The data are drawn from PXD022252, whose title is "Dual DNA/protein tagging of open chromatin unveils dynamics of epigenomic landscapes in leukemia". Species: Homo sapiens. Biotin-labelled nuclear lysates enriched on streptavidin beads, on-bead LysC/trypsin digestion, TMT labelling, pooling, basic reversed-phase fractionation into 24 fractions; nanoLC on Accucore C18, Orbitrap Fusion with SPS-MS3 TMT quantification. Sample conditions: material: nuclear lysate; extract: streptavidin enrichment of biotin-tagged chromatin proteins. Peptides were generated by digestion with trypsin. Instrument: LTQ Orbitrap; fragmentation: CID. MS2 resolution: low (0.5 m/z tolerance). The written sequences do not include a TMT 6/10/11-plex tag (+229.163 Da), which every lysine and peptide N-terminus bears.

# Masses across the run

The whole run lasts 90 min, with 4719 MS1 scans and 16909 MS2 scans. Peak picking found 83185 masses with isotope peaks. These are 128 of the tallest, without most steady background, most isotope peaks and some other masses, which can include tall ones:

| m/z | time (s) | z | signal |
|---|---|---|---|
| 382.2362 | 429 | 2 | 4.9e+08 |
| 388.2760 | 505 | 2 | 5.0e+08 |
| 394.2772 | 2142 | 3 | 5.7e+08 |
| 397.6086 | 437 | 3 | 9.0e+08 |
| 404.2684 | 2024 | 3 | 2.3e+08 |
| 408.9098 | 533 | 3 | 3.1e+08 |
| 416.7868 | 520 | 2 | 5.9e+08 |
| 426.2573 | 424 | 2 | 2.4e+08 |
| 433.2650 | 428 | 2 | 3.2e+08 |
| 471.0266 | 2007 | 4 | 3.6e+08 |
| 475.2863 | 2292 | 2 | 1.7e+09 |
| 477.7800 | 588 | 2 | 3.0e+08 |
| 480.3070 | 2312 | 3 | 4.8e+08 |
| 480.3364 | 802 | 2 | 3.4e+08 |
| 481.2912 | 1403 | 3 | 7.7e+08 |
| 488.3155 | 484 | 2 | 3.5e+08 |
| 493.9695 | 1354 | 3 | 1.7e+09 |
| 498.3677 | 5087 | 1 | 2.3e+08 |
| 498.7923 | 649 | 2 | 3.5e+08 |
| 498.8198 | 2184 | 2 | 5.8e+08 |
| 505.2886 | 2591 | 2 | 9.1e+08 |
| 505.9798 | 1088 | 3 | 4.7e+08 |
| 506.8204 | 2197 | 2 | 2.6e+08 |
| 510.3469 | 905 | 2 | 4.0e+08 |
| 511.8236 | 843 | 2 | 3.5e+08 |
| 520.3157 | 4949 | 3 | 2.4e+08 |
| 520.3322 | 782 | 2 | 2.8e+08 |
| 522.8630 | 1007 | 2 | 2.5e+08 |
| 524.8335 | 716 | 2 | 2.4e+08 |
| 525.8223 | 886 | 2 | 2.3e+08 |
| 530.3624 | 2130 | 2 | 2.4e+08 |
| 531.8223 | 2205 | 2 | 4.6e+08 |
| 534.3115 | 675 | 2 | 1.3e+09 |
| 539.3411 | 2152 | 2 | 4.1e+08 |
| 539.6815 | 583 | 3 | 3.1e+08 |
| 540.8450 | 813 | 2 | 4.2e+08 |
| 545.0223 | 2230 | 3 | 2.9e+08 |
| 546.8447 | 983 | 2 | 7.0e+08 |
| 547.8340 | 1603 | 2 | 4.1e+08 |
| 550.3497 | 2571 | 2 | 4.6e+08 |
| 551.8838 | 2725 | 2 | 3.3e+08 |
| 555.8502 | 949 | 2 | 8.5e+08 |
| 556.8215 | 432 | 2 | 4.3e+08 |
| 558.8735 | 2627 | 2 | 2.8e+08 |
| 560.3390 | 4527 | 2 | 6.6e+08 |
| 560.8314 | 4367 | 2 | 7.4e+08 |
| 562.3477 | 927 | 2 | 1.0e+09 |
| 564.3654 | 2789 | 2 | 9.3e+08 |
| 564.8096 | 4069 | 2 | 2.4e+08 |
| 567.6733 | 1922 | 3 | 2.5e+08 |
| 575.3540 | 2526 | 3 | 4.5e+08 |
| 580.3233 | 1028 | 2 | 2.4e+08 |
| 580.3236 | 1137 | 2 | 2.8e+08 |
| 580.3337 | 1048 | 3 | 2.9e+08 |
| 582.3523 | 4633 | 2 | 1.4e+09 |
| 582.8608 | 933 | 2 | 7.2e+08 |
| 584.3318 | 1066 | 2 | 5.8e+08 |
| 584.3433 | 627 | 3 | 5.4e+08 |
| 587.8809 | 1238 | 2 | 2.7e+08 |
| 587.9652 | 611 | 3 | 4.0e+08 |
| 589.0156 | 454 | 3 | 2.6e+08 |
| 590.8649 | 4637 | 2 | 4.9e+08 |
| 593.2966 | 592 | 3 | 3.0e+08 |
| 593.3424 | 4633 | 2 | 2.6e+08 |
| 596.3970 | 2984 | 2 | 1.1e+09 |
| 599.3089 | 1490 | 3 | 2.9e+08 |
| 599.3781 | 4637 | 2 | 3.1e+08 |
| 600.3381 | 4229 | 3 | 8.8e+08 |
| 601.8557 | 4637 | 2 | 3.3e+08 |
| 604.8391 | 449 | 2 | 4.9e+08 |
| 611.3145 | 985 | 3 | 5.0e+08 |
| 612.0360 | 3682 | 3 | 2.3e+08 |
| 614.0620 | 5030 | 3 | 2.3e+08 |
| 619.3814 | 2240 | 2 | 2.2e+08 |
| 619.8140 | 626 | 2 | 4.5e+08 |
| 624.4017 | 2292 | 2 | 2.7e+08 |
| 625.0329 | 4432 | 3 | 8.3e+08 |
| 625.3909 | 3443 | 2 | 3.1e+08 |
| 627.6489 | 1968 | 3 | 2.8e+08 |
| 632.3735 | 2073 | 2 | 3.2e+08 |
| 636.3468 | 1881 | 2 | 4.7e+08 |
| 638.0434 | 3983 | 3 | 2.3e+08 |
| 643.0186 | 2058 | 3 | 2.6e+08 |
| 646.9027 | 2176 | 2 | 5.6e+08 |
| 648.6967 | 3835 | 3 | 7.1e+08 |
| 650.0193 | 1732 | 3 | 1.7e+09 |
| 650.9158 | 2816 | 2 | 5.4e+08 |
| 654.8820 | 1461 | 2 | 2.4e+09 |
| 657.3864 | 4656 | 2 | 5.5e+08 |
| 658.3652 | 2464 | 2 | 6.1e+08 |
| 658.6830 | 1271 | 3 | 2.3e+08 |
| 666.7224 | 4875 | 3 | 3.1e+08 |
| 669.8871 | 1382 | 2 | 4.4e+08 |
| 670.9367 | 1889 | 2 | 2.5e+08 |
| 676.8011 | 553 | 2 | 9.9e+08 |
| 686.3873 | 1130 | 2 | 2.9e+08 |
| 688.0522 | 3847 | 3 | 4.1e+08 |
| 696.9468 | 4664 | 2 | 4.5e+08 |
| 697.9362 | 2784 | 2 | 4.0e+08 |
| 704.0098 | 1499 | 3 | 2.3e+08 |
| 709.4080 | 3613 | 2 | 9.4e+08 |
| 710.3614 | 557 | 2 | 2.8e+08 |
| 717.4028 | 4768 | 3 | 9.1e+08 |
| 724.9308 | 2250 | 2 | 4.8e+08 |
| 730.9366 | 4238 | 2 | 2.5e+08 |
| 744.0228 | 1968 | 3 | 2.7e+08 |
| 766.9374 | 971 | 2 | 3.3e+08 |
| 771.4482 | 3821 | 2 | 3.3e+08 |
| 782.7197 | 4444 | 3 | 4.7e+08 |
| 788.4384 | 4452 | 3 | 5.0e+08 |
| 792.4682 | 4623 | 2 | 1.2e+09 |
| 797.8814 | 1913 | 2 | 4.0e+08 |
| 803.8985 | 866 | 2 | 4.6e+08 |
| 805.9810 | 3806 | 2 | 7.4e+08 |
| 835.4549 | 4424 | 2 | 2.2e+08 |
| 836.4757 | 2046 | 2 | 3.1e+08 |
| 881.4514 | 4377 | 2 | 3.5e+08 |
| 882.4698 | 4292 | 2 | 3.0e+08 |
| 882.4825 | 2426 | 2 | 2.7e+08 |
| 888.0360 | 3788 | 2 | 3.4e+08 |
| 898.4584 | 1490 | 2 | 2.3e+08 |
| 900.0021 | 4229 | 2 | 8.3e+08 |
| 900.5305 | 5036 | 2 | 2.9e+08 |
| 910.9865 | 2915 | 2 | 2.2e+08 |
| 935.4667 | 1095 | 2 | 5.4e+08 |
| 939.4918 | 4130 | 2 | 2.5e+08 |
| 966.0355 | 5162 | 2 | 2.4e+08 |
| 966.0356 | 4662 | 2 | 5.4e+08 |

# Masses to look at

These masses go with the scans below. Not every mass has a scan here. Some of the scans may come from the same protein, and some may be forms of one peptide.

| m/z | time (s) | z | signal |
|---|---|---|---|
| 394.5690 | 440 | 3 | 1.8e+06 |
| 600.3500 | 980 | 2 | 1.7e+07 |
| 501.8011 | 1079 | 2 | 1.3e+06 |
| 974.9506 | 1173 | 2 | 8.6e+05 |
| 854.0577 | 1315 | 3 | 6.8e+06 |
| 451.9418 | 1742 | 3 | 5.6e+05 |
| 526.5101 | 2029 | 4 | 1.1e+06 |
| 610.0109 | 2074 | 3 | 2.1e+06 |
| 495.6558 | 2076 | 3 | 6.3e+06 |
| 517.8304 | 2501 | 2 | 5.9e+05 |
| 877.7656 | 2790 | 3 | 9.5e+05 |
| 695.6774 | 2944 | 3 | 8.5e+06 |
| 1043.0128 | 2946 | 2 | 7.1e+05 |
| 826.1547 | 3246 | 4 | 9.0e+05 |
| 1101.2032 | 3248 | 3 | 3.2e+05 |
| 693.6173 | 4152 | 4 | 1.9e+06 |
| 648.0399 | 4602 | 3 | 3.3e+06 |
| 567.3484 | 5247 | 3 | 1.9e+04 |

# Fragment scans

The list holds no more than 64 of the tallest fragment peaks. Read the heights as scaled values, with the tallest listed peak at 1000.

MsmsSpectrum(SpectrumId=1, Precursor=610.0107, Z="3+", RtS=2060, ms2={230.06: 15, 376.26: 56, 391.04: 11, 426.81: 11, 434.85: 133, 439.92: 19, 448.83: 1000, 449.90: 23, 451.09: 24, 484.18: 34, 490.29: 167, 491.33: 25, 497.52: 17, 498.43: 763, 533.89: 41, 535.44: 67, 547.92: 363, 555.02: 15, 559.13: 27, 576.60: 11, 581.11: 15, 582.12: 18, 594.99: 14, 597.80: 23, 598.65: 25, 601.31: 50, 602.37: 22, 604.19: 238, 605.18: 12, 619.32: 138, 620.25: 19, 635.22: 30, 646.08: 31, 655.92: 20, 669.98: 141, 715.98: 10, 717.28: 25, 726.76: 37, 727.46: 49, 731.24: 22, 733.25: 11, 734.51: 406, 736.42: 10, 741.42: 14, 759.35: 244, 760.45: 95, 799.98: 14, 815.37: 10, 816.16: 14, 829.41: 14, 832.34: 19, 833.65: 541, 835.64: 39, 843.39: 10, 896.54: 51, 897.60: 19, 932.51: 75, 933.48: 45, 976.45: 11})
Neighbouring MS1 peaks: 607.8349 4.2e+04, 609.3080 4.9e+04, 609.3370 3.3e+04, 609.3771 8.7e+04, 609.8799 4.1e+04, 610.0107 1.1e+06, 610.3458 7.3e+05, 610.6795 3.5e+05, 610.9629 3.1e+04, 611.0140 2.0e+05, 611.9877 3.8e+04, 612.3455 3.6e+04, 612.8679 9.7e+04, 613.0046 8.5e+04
Top hit: LSESLHVVDENK
Reliability: firm
From: Biorientation of chromosomes in cell division protein 1-like 1 (BOD1L1, Q8NFC6)
Matched peaks: 376.26 -> y(1), 448.83 -> b(6)++, 490.29 -> y(2), 491.33 -> y(2) iso1, 498.43 -> b(7)++, 535.44 -> y(7)++, 547.92 -> b(8)++, 601.31 -> y(3)-H2O, 604.19 -> precursor-H2O+++, 619.32 -> y(3), 620.25 -> y(3) iso1, 669.98 -> b(10)++, 734.51 -> y(4), 759.35 -> b(5), 760.45 -> b(5) iso1, 833.65 -> y(5), 896.54 -> b(6), 897.60 -> b(6) iso1, 932.51 -> y(6), 933.48 -> y(6) iso1

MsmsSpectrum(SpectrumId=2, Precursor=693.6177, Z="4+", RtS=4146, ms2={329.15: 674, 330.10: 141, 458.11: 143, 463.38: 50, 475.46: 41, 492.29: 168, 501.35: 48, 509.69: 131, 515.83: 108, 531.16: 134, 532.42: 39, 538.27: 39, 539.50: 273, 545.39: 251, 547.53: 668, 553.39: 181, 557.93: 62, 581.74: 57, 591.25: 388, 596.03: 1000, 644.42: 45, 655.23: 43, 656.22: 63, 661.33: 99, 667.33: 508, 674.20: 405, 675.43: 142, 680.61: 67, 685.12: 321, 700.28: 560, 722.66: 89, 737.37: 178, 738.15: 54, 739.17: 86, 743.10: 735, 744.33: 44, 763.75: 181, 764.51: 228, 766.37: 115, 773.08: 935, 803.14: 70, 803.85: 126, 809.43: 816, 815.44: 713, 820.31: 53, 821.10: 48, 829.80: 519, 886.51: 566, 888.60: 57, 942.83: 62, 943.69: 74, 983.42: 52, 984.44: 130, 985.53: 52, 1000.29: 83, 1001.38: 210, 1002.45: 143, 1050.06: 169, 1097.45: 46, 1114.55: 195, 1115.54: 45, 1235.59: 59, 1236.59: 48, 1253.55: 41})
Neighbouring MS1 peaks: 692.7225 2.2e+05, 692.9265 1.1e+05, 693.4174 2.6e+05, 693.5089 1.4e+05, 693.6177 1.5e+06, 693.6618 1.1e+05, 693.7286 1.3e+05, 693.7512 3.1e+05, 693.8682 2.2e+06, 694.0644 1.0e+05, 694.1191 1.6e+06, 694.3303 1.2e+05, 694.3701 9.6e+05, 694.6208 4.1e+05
Top hit: EGDAHPLGALPVGTLINNVESEPGR
Reliability: firm
From: Large ribosomal subunit protein uL2m (MRPL2, Q5T653)
Matched peaks: 329.15 -> y(3), 458.11 -> y(4), 475.46 -> b(7)++, 501.35 -> y(9)++, 531.16 -> b(3), 539.50 -> b(9)++, 545.39 -> y(5), 557.93 -> y(10)++, 596.03 -> b(10)++, 644.42 -> b(11)++, 674.20 -> y(6), 722.66 -> b(13)++, 739.17 -> b(5), 743.10 -> y(14)++, 763.75 -> b(14)-H2O++, 773.08 -> b(14)++ or y(7), 829.80 -> b(15)++, 942.83 -> b(17)++, 983.42 -> y(9)-H2O, 984.44 -> y(9)-NH3, 985.53 -> y(9)-NH3 iso1, 1000.29 -> b(18)++, 1001.38 -> y(9), 1002.45 -> y(9) iso1, 1050.06 -> b(19)++, 1097.45 -> y(10)-NH3, 1114.55 -> y(10), 1115.54 -> y(10) iso1

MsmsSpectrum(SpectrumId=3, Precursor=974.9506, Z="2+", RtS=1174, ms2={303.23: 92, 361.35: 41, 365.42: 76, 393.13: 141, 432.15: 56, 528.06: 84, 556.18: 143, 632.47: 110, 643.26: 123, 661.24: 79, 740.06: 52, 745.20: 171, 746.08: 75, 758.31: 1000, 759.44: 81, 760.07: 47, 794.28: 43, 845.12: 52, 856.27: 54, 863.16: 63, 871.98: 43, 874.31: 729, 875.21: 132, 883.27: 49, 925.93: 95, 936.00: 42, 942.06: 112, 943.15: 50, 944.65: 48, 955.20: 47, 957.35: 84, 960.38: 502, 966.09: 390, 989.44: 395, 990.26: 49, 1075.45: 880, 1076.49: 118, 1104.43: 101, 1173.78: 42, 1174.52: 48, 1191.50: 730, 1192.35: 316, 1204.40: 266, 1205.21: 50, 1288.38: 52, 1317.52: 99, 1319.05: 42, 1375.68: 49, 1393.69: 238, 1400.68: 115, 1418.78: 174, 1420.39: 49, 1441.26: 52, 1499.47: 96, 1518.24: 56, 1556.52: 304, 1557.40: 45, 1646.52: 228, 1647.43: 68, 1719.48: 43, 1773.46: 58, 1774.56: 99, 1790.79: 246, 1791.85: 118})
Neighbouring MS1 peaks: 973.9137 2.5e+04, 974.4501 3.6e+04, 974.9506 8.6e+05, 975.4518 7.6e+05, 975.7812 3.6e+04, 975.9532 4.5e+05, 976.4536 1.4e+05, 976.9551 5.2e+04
Top hit: YYSDSDDELTVEQR
Reliability: firm
From: Biorientation of chromosomes in cell division protein 1-like 1 (BOD1L1, Q8NFC6)
Matched peaks: 303.23 -> y(2), 393.13 -> b(1), 432.15 -> y(3), 528.06 -> a(2), 556.18 -> b(2), 632.47 -> y(5), 643.26 -> b(3), 745.20 -> y(6), 746.08 -> y(6) iso1, 758.31 -> b(4), 759.44 -> b(4) iso1, 845.12 -> b(5), 856.27 -> y(7)-H2O, 874.31 -> y(7), 875.21 -> y(7) iso1, 960.38 -> b(6), 966.09 -> precursor-H2O++, 989.44 -> y(8), 990.26 -> y(8) iso1, 1075.45 -> b(7), 1076.49 -> b(7) iso1, 1104.43 -> y(9), 1174.52 -> y(10)-NH3, 1191.50 -> y(10), 1192.35 -> y(10) iso1, 1204.40 -> b(8), 1205.21 -> b(8) iso1, 1288.38 -> y(11)-H2O, 1317.52 -> b(9), 1375.68 -> y(12)-H2O, 1393.69 -> y(12), 1400.68 -> b(10)-H2O, 1418.78 -> b(10), 1499.47 -> b(11)-H2O, 1556.52 -> y(13), 1557.40 -> y(13) iso1, 1646.52 -> b(12), 1647.43 -> b(12) iso1, 1774.56 -> b(13)

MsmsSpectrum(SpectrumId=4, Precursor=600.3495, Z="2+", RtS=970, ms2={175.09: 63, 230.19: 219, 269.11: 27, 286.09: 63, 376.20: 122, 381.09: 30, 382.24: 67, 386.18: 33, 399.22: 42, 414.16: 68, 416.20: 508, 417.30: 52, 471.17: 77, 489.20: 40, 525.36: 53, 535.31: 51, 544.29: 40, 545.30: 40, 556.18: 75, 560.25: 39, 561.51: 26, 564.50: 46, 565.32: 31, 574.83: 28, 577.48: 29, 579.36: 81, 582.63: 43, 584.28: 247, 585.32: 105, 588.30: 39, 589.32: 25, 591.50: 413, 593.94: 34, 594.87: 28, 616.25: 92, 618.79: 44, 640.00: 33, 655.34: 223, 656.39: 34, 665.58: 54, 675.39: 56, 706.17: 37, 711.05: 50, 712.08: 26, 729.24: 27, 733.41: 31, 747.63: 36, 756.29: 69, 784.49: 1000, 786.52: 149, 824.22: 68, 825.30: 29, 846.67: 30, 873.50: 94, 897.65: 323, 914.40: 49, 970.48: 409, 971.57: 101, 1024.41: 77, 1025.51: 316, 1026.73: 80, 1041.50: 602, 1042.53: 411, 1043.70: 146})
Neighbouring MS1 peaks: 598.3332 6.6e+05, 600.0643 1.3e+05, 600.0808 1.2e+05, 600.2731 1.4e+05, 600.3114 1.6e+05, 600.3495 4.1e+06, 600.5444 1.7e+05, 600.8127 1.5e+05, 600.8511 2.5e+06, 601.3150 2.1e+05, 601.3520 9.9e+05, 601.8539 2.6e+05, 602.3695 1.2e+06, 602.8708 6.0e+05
Top hit: PSGIAELQR
Reliability: firm
From: Biorientation of chromosomes in cell division protein 1-like 1 (BOD1L1, Q8NFC6)
Matched peaks: 175.09 -> y(1), 286.09 -> y(2)-NH3, 386.18 -> a(2), 399.22 -> y(3)-NH3, 414.16 -> b(2), 416.20 -> y(3), 417.30 -> y(3) iso1, 471.17 -> b(3), 584.28 -> b(4), 585.32 -> b(4) iso1, 591.50 -> precursor-H2O++, 616.25 -> y(5), 655.34 -> b(5), 656.39 -> b(5) iso1, 784.49 -> b(6), 786.52 -> y(7), 873.50 -> y(8), 897.65 -> b(7), 1025.51 -> b(8)

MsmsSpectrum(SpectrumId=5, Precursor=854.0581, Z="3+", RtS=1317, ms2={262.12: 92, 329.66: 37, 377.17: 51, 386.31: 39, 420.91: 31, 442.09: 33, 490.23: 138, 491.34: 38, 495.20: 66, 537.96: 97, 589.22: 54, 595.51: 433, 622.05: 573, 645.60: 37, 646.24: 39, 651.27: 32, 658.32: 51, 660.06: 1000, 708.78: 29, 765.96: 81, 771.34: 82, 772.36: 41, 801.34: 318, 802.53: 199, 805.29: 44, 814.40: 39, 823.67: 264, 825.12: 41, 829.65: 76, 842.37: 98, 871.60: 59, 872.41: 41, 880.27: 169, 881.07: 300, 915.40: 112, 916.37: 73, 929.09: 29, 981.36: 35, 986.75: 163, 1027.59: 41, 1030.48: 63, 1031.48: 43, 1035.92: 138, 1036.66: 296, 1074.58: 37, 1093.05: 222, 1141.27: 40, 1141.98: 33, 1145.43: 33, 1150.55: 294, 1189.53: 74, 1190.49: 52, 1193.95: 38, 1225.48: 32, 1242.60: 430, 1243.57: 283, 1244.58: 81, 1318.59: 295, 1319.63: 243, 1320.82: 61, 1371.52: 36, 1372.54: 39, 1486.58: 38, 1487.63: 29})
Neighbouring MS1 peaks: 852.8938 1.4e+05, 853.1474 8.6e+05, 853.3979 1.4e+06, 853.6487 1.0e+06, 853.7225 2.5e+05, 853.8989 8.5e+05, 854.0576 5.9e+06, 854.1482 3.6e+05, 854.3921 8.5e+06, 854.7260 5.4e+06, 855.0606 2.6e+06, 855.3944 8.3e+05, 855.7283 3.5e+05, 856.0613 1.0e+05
Top hit: QHYLSSEDEPDDNPDVLDSR
Reliability: firm
From: Biorientation of chromosomes in cell division protein 1-like 1 (BOD1L1, Q8NFC6)
Matched peaks: 262.12 -> y(2), 329.66 -> b(3)++, 377.17 -> y(3), 386.31 -> b(4)++, 490.23 -> y(4), 491.34 -> y(4) iso1, 495.20 -> b(2), 537.96 -> b(7)++, 589.22 -> y(5), 595.51 -> b(8)++, 622.05 -> y(11)++, 658.32 -> b(3), 660.06 -> b(9)++, 765.96 -> b(11)++, 771.34 -> b(4), 772.36 -> b(4) iso1, 801.34 -> y(7), 802.53 -> y(7) iso1, 814.40 -> b(12)-H2O++, 823.67 -> b(12)++, 880.27 -> b(13)++, 915.40 -> y(8), 916.37 -> y(8) iso1, 929.09 -> b(14)++, 986.75 -> b(15)++, 1030.48 -> y(9), 1031.48 -> y(9) iso1, 1035.92 -> b(16)++, 1074.58 -> b(7), 1145.43 -> y(10), 1189.53 -> b(8), 1190.49 -> b(8) iso1, 1225.48 -> y(11)-NH3, 1242.60 -> y(11), 1243.57 -> y(11) iso1, 1318.59 -> b(9), 1319.63 -> b(9) iso1, 1371.52 -> y(12), 1486.58 -> y(13), 1487.63 -> y(13) iso1

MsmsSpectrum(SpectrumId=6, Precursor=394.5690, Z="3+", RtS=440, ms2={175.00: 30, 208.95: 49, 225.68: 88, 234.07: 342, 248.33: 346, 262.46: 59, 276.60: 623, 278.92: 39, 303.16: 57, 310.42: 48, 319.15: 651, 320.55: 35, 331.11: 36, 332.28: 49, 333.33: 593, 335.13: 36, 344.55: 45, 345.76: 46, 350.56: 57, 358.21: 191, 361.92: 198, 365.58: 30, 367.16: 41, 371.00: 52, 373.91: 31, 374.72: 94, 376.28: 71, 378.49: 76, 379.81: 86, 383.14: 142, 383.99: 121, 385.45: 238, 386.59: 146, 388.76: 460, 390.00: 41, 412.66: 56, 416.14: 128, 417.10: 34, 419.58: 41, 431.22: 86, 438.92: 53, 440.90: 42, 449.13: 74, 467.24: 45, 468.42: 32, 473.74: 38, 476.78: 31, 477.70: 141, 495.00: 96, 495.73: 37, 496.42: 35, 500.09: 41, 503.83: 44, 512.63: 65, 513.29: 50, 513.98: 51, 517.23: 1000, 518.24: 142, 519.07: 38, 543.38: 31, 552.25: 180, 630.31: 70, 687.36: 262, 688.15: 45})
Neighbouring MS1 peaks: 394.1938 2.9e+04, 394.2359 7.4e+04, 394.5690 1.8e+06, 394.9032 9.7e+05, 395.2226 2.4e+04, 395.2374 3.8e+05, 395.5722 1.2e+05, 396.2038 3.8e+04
Top hit: QHGITLQR
Reliability: firm
From: Biorientation of chromosomes in cell division protein 1-like 1 (BOD1L1, Q8NFC6)
Matched peaks: 175.00 -> y(1), 248.33 -> b(2)++, 276.60 -> b(3)++, 303.16 -> y(2), 333.33 -> b(4)++, 358.21 -> b(1), 374.72 -> b(5)-H2O++, 388.76 -> precursor-H2O+++, 412.66 -> y(7)++, 416.14 -> y(3), 417.10 -> y(3) iso1, 431.22 -> b(6)-H2O++, 467.24 -> a(2), 517.23 -> y(4), 518.24 -> y(4) iso1, 552.25 -> b(3), 630.31 -> y(5), 687.36 -> y(6)

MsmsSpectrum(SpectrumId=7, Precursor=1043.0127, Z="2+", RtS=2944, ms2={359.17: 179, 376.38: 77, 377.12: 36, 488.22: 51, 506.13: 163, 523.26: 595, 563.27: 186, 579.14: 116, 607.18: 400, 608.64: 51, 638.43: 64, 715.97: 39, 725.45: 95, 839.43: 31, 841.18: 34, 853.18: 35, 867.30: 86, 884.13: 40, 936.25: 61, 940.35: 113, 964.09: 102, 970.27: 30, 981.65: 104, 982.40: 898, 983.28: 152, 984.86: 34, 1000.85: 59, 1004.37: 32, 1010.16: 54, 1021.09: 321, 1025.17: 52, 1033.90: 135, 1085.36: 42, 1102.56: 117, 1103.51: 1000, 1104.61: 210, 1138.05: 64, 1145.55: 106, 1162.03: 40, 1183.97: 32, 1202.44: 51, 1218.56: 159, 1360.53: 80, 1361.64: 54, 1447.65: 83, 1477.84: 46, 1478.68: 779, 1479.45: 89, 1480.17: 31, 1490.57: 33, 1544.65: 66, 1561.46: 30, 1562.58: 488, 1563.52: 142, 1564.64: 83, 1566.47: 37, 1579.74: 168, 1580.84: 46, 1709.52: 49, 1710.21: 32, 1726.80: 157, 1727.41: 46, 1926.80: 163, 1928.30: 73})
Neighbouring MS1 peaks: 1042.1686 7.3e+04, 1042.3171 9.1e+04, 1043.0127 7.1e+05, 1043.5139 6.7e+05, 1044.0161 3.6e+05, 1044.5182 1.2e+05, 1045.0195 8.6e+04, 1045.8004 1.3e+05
Top hit: EFTPYDYSQSDFK
Reliability: firm
From: Exosome complex component 10 (EXOSC10, Q01780)
Matched peaks: 359.17 -> b(1), 376.38 -> y(1), 488.22 -> b(2)-H2O, 506.13 -> b(2), 523.26 -> y(2), 579.14 -> a(3), 607.18 -> b(3), 638.43 -> y(3), 725.45 -> y(4), 839.43 -> a(5), 867.30 -> b(5), 940.35 -> y(6), 982.40 -> b(6), 983.28 -> b(6) iso1, 1033.90 -> precursor-H2O++, 1085.36 -> y(7)-H2O, 1103.51 -> y(7), 1104.61 -> y(7) iso1, 1145.55 -> b(7), 1218.56 -> y(8), 1360.53 -> b(9), 1361.64 -> b(9) iso1, 1447.65 -> b(10), 1478.68 -> y(10), 1544.65 -> b(11)-H2O, 1562.58 -> b(11), 1563.52 -> b(11) iso1, 1579.74 -> y(11), 1580.84 -> y(11) iso1, 1726.80 -> y(12)

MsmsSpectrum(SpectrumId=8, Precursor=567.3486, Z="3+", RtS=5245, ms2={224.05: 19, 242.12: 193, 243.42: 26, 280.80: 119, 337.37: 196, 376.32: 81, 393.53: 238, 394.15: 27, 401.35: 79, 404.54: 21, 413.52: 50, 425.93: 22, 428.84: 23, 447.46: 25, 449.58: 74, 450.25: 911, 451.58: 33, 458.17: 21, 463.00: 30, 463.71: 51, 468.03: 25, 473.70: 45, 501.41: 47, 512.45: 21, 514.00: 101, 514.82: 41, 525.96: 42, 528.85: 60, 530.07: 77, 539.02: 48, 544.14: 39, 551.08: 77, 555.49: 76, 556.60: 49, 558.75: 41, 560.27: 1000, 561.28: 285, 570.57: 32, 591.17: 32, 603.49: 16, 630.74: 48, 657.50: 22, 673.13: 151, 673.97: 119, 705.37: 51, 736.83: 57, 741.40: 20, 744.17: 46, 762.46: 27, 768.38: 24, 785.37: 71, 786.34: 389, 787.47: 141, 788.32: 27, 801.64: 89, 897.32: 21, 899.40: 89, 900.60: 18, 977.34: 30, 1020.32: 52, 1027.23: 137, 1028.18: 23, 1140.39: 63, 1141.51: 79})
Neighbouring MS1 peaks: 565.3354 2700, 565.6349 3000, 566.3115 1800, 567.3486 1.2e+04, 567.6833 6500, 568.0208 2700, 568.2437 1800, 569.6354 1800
Top hit: VN(+0.98)GTAIIQLPSK
Reliability: fair
From: Large ribosomal subunit protein uL2m (MRPL2, Q5T653), if the peptide is right
Matched peaks: 280.80 -> y(3)++, 337.37 -> y(4)++ or b(5)++, 376.32 -> y(1), 393.53 -> b(6)++, 450.25 -> b(7)++, 463.00 -> y(2), 514.00 -> b(8)++ or y(7)++, 560.27 -> y(3), 561.28 -> y(3) iso1, 673.13 -> b(5) or y(4), 786.34 -> b(6), 787.47 -> b(6) iso1, 899.40 -> b(7), 900.60 -> b(7) iso1, 1027.23 -> b(8) or y(7), 1140.39 -> b(9)

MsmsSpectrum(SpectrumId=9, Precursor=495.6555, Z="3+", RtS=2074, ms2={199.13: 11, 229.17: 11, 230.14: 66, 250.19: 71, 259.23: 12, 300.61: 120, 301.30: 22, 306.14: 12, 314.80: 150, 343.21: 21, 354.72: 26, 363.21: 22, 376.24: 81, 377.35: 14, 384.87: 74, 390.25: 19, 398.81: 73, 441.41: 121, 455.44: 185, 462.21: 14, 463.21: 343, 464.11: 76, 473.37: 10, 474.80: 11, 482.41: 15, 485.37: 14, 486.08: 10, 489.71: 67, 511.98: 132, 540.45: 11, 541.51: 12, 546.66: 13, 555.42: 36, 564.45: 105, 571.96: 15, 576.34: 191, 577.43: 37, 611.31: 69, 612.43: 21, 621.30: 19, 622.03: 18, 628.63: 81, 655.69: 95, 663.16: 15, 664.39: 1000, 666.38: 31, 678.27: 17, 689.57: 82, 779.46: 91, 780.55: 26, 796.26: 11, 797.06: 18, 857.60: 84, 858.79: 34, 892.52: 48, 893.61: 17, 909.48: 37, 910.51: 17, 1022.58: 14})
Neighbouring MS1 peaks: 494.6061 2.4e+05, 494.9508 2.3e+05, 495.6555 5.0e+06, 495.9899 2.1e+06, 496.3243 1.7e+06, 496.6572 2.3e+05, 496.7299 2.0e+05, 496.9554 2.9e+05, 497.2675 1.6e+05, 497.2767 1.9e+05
Top hit: IREPALLSK
Reliability: firm
From: Helicase-like transcription factor (HLTF, Q14527)
Matched peaks: 250.19 -> b(2)++, 314.80 -> b(3)++, 343.21 -> b(1), 363.21 -> b(4)++, 376.24 -> y(1), 377.35 -> y(1) iso1, 398.81 -> b(5)++, 455.44 -> b(6)++, 463.21 -> y(2), 464.11 -> y(2) iso1, 489.71 -> precursor-H2O+++, 511.98 -> b(7)++, 555.42 -> b(8)++, 576.34 -> y(3), 577.43 -> y(3) iso1, 611.31 -> b(3)-NH3, 612.43 -> b(3)-NH3 iso1, 689.57 -> y(4), 779.46 -> b(5)-NH3, 780.55 -> b(5)-NH3 iso1, 857.60 -> y(6), 858.79 -> y(6) iso1, 892.52 -> b(6)-NH3, 893.61 -> b(6)-NH3 iso1, 909.48 -> b(6), 910.51 -> b(6) iso1

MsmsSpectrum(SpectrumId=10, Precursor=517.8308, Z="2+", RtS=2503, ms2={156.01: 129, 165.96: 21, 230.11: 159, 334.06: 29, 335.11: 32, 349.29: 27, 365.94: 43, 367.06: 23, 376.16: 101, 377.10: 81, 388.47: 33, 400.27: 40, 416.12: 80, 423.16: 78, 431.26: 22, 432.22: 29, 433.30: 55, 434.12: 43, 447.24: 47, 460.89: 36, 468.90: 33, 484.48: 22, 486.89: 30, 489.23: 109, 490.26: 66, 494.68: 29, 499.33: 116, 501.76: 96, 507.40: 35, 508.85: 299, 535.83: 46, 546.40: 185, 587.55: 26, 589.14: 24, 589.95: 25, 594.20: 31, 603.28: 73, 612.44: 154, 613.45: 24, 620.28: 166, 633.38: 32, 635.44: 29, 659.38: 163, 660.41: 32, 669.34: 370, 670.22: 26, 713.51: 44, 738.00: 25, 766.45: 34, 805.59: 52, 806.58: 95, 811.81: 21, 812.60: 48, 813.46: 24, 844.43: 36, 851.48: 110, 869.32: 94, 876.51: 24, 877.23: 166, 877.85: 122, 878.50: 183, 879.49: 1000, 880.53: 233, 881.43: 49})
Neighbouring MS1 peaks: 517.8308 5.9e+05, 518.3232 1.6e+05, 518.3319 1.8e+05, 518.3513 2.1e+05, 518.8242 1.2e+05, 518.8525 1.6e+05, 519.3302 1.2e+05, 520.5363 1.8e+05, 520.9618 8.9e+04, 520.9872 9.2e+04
Top hit: GLVLGPIH
Reliability: firm
From: Amino acid transporter heavy chain SLC3A2 (SLC3A2, P08195)
Matched peaks: 156.01 -> y(1), 400.27 -> b(2), 423.16 -> y(4), 499.33 -> b(3), 508.85 -> precursor-H2O++, 612.44 -> b(4), 613.45 -> b(4) iso1, 669.34 -> b(5), 670.22 -> b(5) iso1, 766.45 -> b(6), 851.48 -> a(7), 879.49 -> b(7), 880.53 -> b(7) iso1

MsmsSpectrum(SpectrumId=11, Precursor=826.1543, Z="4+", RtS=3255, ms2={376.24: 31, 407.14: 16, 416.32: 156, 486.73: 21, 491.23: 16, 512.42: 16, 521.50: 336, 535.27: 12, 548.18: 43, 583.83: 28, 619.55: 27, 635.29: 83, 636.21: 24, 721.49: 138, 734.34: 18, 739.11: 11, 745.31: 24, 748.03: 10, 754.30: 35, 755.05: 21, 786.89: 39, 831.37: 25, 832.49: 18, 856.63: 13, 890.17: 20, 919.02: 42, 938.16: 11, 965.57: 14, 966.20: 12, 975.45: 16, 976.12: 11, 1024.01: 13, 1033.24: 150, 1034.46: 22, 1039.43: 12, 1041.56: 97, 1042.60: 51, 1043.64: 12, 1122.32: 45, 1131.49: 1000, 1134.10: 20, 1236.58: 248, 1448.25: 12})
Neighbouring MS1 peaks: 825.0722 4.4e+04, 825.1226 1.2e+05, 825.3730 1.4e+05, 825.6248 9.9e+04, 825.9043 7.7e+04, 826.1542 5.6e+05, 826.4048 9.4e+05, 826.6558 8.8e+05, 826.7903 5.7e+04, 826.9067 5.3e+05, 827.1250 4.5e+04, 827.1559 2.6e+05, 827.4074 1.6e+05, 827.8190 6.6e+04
Top hit: GPRT(+79.97)PPGPPPPDDDEDDPVPLPVSGDK
Reliability: good
From: Protein virilizer homolog (VIRMA, Q69YN4)
Matched peaks: 376.24 -> y(1), 416.32 -> y(6)++, 491.23 -> y(2), 521.50 -> y(8)++, 548.18 -> y(3), 619.55 -> y(10)++, 635.29 -> y(4), 636.21 -> y(4) iso1, 721.49 -> b(4), 786.89 -> b(13)-H2O++, 831.37 -> y(6), 1033.24 -> b(17)++, 1041.56 -> y(8), 1042.60 -> y(8) iso1, 1131.49 -> b(19)++

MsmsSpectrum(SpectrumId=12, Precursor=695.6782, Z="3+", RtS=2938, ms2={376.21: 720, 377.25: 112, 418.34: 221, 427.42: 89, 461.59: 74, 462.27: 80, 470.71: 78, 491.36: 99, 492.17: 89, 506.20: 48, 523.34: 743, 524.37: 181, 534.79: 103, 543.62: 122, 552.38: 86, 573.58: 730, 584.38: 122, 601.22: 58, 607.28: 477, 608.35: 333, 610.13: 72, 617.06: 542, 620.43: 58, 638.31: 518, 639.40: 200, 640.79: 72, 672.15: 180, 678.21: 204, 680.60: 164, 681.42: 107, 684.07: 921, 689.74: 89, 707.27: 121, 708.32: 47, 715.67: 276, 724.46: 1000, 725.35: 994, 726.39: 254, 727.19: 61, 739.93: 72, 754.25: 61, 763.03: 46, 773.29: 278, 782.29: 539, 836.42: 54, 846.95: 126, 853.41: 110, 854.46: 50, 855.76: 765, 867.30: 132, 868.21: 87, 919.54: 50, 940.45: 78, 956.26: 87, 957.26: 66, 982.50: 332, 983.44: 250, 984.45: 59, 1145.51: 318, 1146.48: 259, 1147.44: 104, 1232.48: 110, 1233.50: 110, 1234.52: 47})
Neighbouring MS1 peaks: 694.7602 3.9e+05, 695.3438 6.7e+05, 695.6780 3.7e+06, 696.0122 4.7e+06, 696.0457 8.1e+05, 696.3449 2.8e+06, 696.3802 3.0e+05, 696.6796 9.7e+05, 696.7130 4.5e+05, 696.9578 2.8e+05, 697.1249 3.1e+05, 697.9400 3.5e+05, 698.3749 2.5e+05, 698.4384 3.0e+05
The same neutral mass as scan 7, in a different charge state and at about the same time. Recurring here: scan 7's b(5), b(6), b(7), y(1), y(2), y(3), y(4) and y(6).
Top hit: EFTPYDYSQSDFK
Reliability: firm
From: Exosome complex component 10 (EXOSC10, Q01780)
Matched peaks: 376.21 -> y(1), 377.25 -> y(1) iso1, 427.42 -> y(5)++, 470.71 -> y(6)++, 506.20 -> b(2), 523.34 -> y(2), 524.37 -> y(2) iso1, 552.38 -> y(7)++, 573.58 -> b(7)++, 607.28 -> b(3), 617.06 -> b(8)++, 638.31 -> y(3), 639.40 -> y(3) iso1, 689.74 -> precursor-H2O+++, 707.27 -> y(4)-H2O, 724.46 -> b(10)++, 725.35 -> y(4), 726.39 -> y(4) iso1, 739.93 -> y(10)++, 782.29 -> b(11)++, 836.42 -> y(5)-NH3, 853.41 -> y(5), 854.46 -> y(5) iso1, 855.76 -> b(12)++, 867.30 -> b(5), 868.21 -> b(5) iso1, 940.45 -> y(6), 982.50 -> b(6), 983.44 -> b(6) iso1, 1145.51 -> b(7), 1146.48 -> b(7) iso1, 1232.48 -> b(8)

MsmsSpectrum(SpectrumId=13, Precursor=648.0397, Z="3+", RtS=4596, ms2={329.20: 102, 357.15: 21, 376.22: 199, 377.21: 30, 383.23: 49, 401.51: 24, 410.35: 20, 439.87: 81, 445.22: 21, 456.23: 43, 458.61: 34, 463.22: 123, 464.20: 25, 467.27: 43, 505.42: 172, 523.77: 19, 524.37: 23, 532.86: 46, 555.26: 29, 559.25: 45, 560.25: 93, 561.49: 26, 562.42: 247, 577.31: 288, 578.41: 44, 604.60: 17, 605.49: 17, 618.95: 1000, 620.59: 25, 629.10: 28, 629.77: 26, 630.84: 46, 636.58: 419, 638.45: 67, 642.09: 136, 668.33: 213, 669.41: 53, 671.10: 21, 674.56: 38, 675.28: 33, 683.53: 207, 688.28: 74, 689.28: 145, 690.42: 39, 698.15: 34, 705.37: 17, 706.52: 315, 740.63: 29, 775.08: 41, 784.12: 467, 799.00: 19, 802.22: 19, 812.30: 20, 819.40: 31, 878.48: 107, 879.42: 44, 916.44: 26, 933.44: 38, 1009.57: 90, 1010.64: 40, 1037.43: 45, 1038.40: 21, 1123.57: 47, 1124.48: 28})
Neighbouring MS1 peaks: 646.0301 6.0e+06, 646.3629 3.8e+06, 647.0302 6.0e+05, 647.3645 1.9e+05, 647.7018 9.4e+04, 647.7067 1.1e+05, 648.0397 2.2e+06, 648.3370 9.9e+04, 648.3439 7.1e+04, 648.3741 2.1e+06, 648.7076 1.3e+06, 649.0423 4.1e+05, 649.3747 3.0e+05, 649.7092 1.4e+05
Top hit: VPELPLMNLENSK
Reliability: firm
From: Little elongation complex subunit 2 (ICE2, Q659A1)
Matched peaks: 329.20 -> b(1), 376.22 -> y(1), 377.21 -> y(1) iso1, 439.87 -> b(6)++, 445.22 -> y(2)-H2O, 463.22 -> y(2), 464.20 -> y(2) iso1, 467.27 -> y(6)++, 505.42 -> b(7)++, 532.86 -> y(7)++, 555.26 -> b(3), 559.25 -> y(3)-H2O, 560.25 -> y(3)-NH3, 562.42 -> b(8)++, 577.31 -> y(3), 578.41 -> y(3) iso1, 618.95 -> b(9)++, 642.09 -> precursor-H2O+++, 668.33 -> b(4), 669.41 -> b(4) iso1, 683.53 -> b(10)++, 689.28 -> y(4)-NH3, 690.42 -> y(4)-NH3 iso1, 706.52 -> y(4), 784.12 -> b(12)++, 819.40 -> y(5), 878.48 -> b(6), 879.42 -> b(6) iso1, 916.44 -> y(6)-NH3, 933.44 -> y(6), 1009.57 -> b(7), 1010.64 -> b(7) iso1, 1123.57 -> b(8), 1124.48 -> b(8) iso1

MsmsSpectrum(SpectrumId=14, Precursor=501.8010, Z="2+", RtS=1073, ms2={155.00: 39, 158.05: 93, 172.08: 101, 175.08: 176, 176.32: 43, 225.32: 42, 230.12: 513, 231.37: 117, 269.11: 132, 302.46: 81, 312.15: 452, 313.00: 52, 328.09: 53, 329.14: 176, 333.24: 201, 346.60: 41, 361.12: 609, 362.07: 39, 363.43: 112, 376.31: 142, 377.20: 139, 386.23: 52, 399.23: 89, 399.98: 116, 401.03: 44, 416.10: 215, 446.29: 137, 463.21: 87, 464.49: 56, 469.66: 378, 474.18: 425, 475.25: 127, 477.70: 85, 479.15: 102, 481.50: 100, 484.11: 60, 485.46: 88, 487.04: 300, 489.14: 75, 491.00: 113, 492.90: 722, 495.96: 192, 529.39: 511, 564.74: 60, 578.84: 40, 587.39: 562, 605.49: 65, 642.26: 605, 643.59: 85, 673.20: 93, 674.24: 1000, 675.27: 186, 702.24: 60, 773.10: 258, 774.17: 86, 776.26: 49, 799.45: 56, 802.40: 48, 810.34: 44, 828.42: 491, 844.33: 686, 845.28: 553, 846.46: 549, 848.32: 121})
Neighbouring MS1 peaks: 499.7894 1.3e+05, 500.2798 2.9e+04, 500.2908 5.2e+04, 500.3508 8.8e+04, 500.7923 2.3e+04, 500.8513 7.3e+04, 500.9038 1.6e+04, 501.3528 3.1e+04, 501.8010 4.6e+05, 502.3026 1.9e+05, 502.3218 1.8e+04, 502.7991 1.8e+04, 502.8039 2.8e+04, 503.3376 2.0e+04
Top hit: MLLSPGR
Reliability: fair
Also possible: MIISPGR (speculative)
Mass alone cannot separate the I and L versions.
From: Rab GTPase-activating protein 1-like (RABGAP1L, Q5R372) (or a close relative)
Matched peaks, assuming the first: 158.05 -> y(1)-NH3, 175.08 -> y(1), 329.14 -> y(3), 333.24 -> a(1), 361.12 -> b(1), 362.07 -> b(1) iso1, 416.10 -> y(4), 446.29 -> a(2), 474.18 -> b(2), 475.25 -> b(2) iso1, 492.90 -> precursor-H2O++, 529.39 -> y(5), 587.39 -> b(3), 642.26 -> y(6), 674.24 -> b(4), 675.27 -> b(4) iso1, 810.34 -> b(6)-H2O, 828.42 -> b(6)

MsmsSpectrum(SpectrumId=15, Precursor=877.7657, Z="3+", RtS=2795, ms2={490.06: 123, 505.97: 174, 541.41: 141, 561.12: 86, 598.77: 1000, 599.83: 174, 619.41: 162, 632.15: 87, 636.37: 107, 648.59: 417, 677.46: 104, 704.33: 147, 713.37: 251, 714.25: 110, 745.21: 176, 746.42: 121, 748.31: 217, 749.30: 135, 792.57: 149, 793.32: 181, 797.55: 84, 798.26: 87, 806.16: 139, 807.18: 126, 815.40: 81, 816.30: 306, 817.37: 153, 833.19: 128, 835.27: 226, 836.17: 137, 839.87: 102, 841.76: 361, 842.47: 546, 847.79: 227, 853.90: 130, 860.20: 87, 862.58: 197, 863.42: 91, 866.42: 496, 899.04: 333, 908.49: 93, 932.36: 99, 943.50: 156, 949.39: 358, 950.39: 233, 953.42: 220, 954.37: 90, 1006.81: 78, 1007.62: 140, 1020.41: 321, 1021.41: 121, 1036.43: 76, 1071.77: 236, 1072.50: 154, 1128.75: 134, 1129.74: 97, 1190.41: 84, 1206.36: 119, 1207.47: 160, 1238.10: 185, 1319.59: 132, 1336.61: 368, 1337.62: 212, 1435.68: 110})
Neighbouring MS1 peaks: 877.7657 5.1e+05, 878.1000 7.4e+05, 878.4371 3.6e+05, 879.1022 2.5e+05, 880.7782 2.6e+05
Top hit: MAEALAHGADVNW(+15.99)ANSEENK
Reliability: firm
From: Arf-GAP with coiled-coil, ANK repeat and PH domain-containing protein 2 (ACAP2, Q15057)
Matched peaks: 490.06 -> y(2), 505.97 -> b(8)++, 541.41 -> b(9)++, 561.12 -> b(3), 598.77 -> b(10)++, 619.41 -> y(3), 632.15 -> b(4), 648.59 -> b(11)++, 745.21 -> b(5), 748.31 -> y(4), 749.30 -> y(4) iso1, 806.16 -> b(13)++, 816.30 -> b(6), 817.37 -> b(6) iso1, 835.27 -> y(5), 836.17 -> y(5) iso1, 839.87 -> y(13)++, 841.76 -> b(14)++, 899.04 -> b(15)++, 908.49 -> y(14)++, 932.36 -> y(6)-NH3, 949.39 -> y(6), 950.39 -> y(6) iso1, 953.42 -> b(7), 954.37 -> b(7) iso1, 1006.81 -> b(17)++, 1020.41 -> y(7), 1021.41 -> y(7) iso1, 1036.43 -> y(17)++, 1071.77 -> b(18)++, 1128.75 -> b(19)++, 1319.59 -> y(9)-NH3, 1336.61 -> y(9), 1337.62 -> y(9) iso1, 1435.68 -> y(10)

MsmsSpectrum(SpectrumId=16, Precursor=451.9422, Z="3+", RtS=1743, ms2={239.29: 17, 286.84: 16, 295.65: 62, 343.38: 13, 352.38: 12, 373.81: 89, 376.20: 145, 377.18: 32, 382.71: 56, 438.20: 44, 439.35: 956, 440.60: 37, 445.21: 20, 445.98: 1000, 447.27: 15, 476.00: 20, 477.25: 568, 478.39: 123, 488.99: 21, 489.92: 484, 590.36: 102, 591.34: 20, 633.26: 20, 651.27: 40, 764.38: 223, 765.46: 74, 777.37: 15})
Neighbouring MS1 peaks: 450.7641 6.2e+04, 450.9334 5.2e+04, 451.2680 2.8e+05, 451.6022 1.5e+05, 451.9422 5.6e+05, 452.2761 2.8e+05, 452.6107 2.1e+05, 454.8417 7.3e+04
Top hit: GNYSLITK
Reliability: firm
From: Zinc finger CCCH domain-containing protein 18 (ZC3H18, Q86VM9)
Matched peaks: 295.65 -> y(3)++, 373.81 -> b(5)-H2O++, 376.20 -> y(1), 377.18 -> y(1) iso1, 382.71 -> b(5)++, 439.35 -> b(6)++, 445.98 -> precursor-H2O+++, 477.25 -> y(2), 478.39 -> y(2) iso1, 489.92 -> b(7)++, 590.36 -> y(3), 591.34 -> y(3) iso1, 633.26 -> b(4)-H2O, 651.27 -> b(4), 764.38 -> b(5), 765.46 -> b(5) iso1

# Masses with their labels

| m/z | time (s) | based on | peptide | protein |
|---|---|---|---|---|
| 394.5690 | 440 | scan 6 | QHGITLQR | BOD1L1 |
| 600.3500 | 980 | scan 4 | PSGIAELQR | BOD1L1 |
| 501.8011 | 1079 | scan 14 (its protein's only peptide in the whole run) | MLLSPGR (I or L uncertain) | RABGAP1L (or a close relative) (rests on one peptide) |
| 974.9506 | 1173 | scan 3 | YYSDSDDELTVEQR | BOD1L1 |
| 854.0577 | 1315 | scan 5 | QHYLSSEDEPDDNPDVLDSR | BOD1L1 |
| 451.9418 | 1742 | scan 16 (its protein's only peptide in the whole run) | GNYSLITK | ZC3H18 (rests on one peptide) |
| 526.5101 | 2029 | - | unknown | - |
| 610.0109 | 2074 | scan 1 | LSESLHVVDENK | BOD1L1 |
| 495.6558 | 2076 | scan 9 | IREPALLSK | HLTF |
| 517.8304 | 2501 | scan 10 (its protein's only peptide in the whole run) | GLVLGPIH | SLC3A2 (rests on one peptide) |
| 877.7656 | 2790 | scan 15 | MAEALAHGADVNW(+15.99)ANSEENK | ACAP2 |
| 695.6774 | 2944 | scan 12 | EFTPYDYSQSDFK | EXOSC10 |
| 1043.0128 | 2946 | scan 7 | EFTPYDYSQSDFK | EXOSC10 |
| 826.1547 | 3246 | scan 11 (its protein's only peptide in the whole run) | GPRT(+79.97)PPGPPPPDDDEDDPVPLPVSGDK | VIRMA (rests on one peptide) |
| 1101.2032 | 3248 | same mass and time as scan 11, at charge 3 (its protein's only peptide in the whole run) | GPRT(+79.97)PPGPPPPDDDEDDPVPLPVSGDK | VIRMA (rests on one peptide) |
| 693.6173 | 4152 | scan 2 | EGDAHPLGALPVGTLINNVESEPGR | MRPL2 |
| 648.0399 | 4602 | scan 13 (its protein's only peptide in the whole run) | VPELPLMNLENSK | ICE2 (rests on one peptide) |
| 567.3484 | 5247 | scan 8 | VN(+0.98)GTAIIQLPSK (uncertain) | MRPL2, if the peptide is right |

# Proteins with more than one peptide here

- Scans 1, 3, 4, 5 and 6: 5 peptides of Biorientation of chromosomes in cell division protein 1-like 1 (BOD1L1, Q8NFC6). These scans cover residues 480-493, 634-645, 859-866, 2698-2706 and 2775-2794 of its 3051 residues.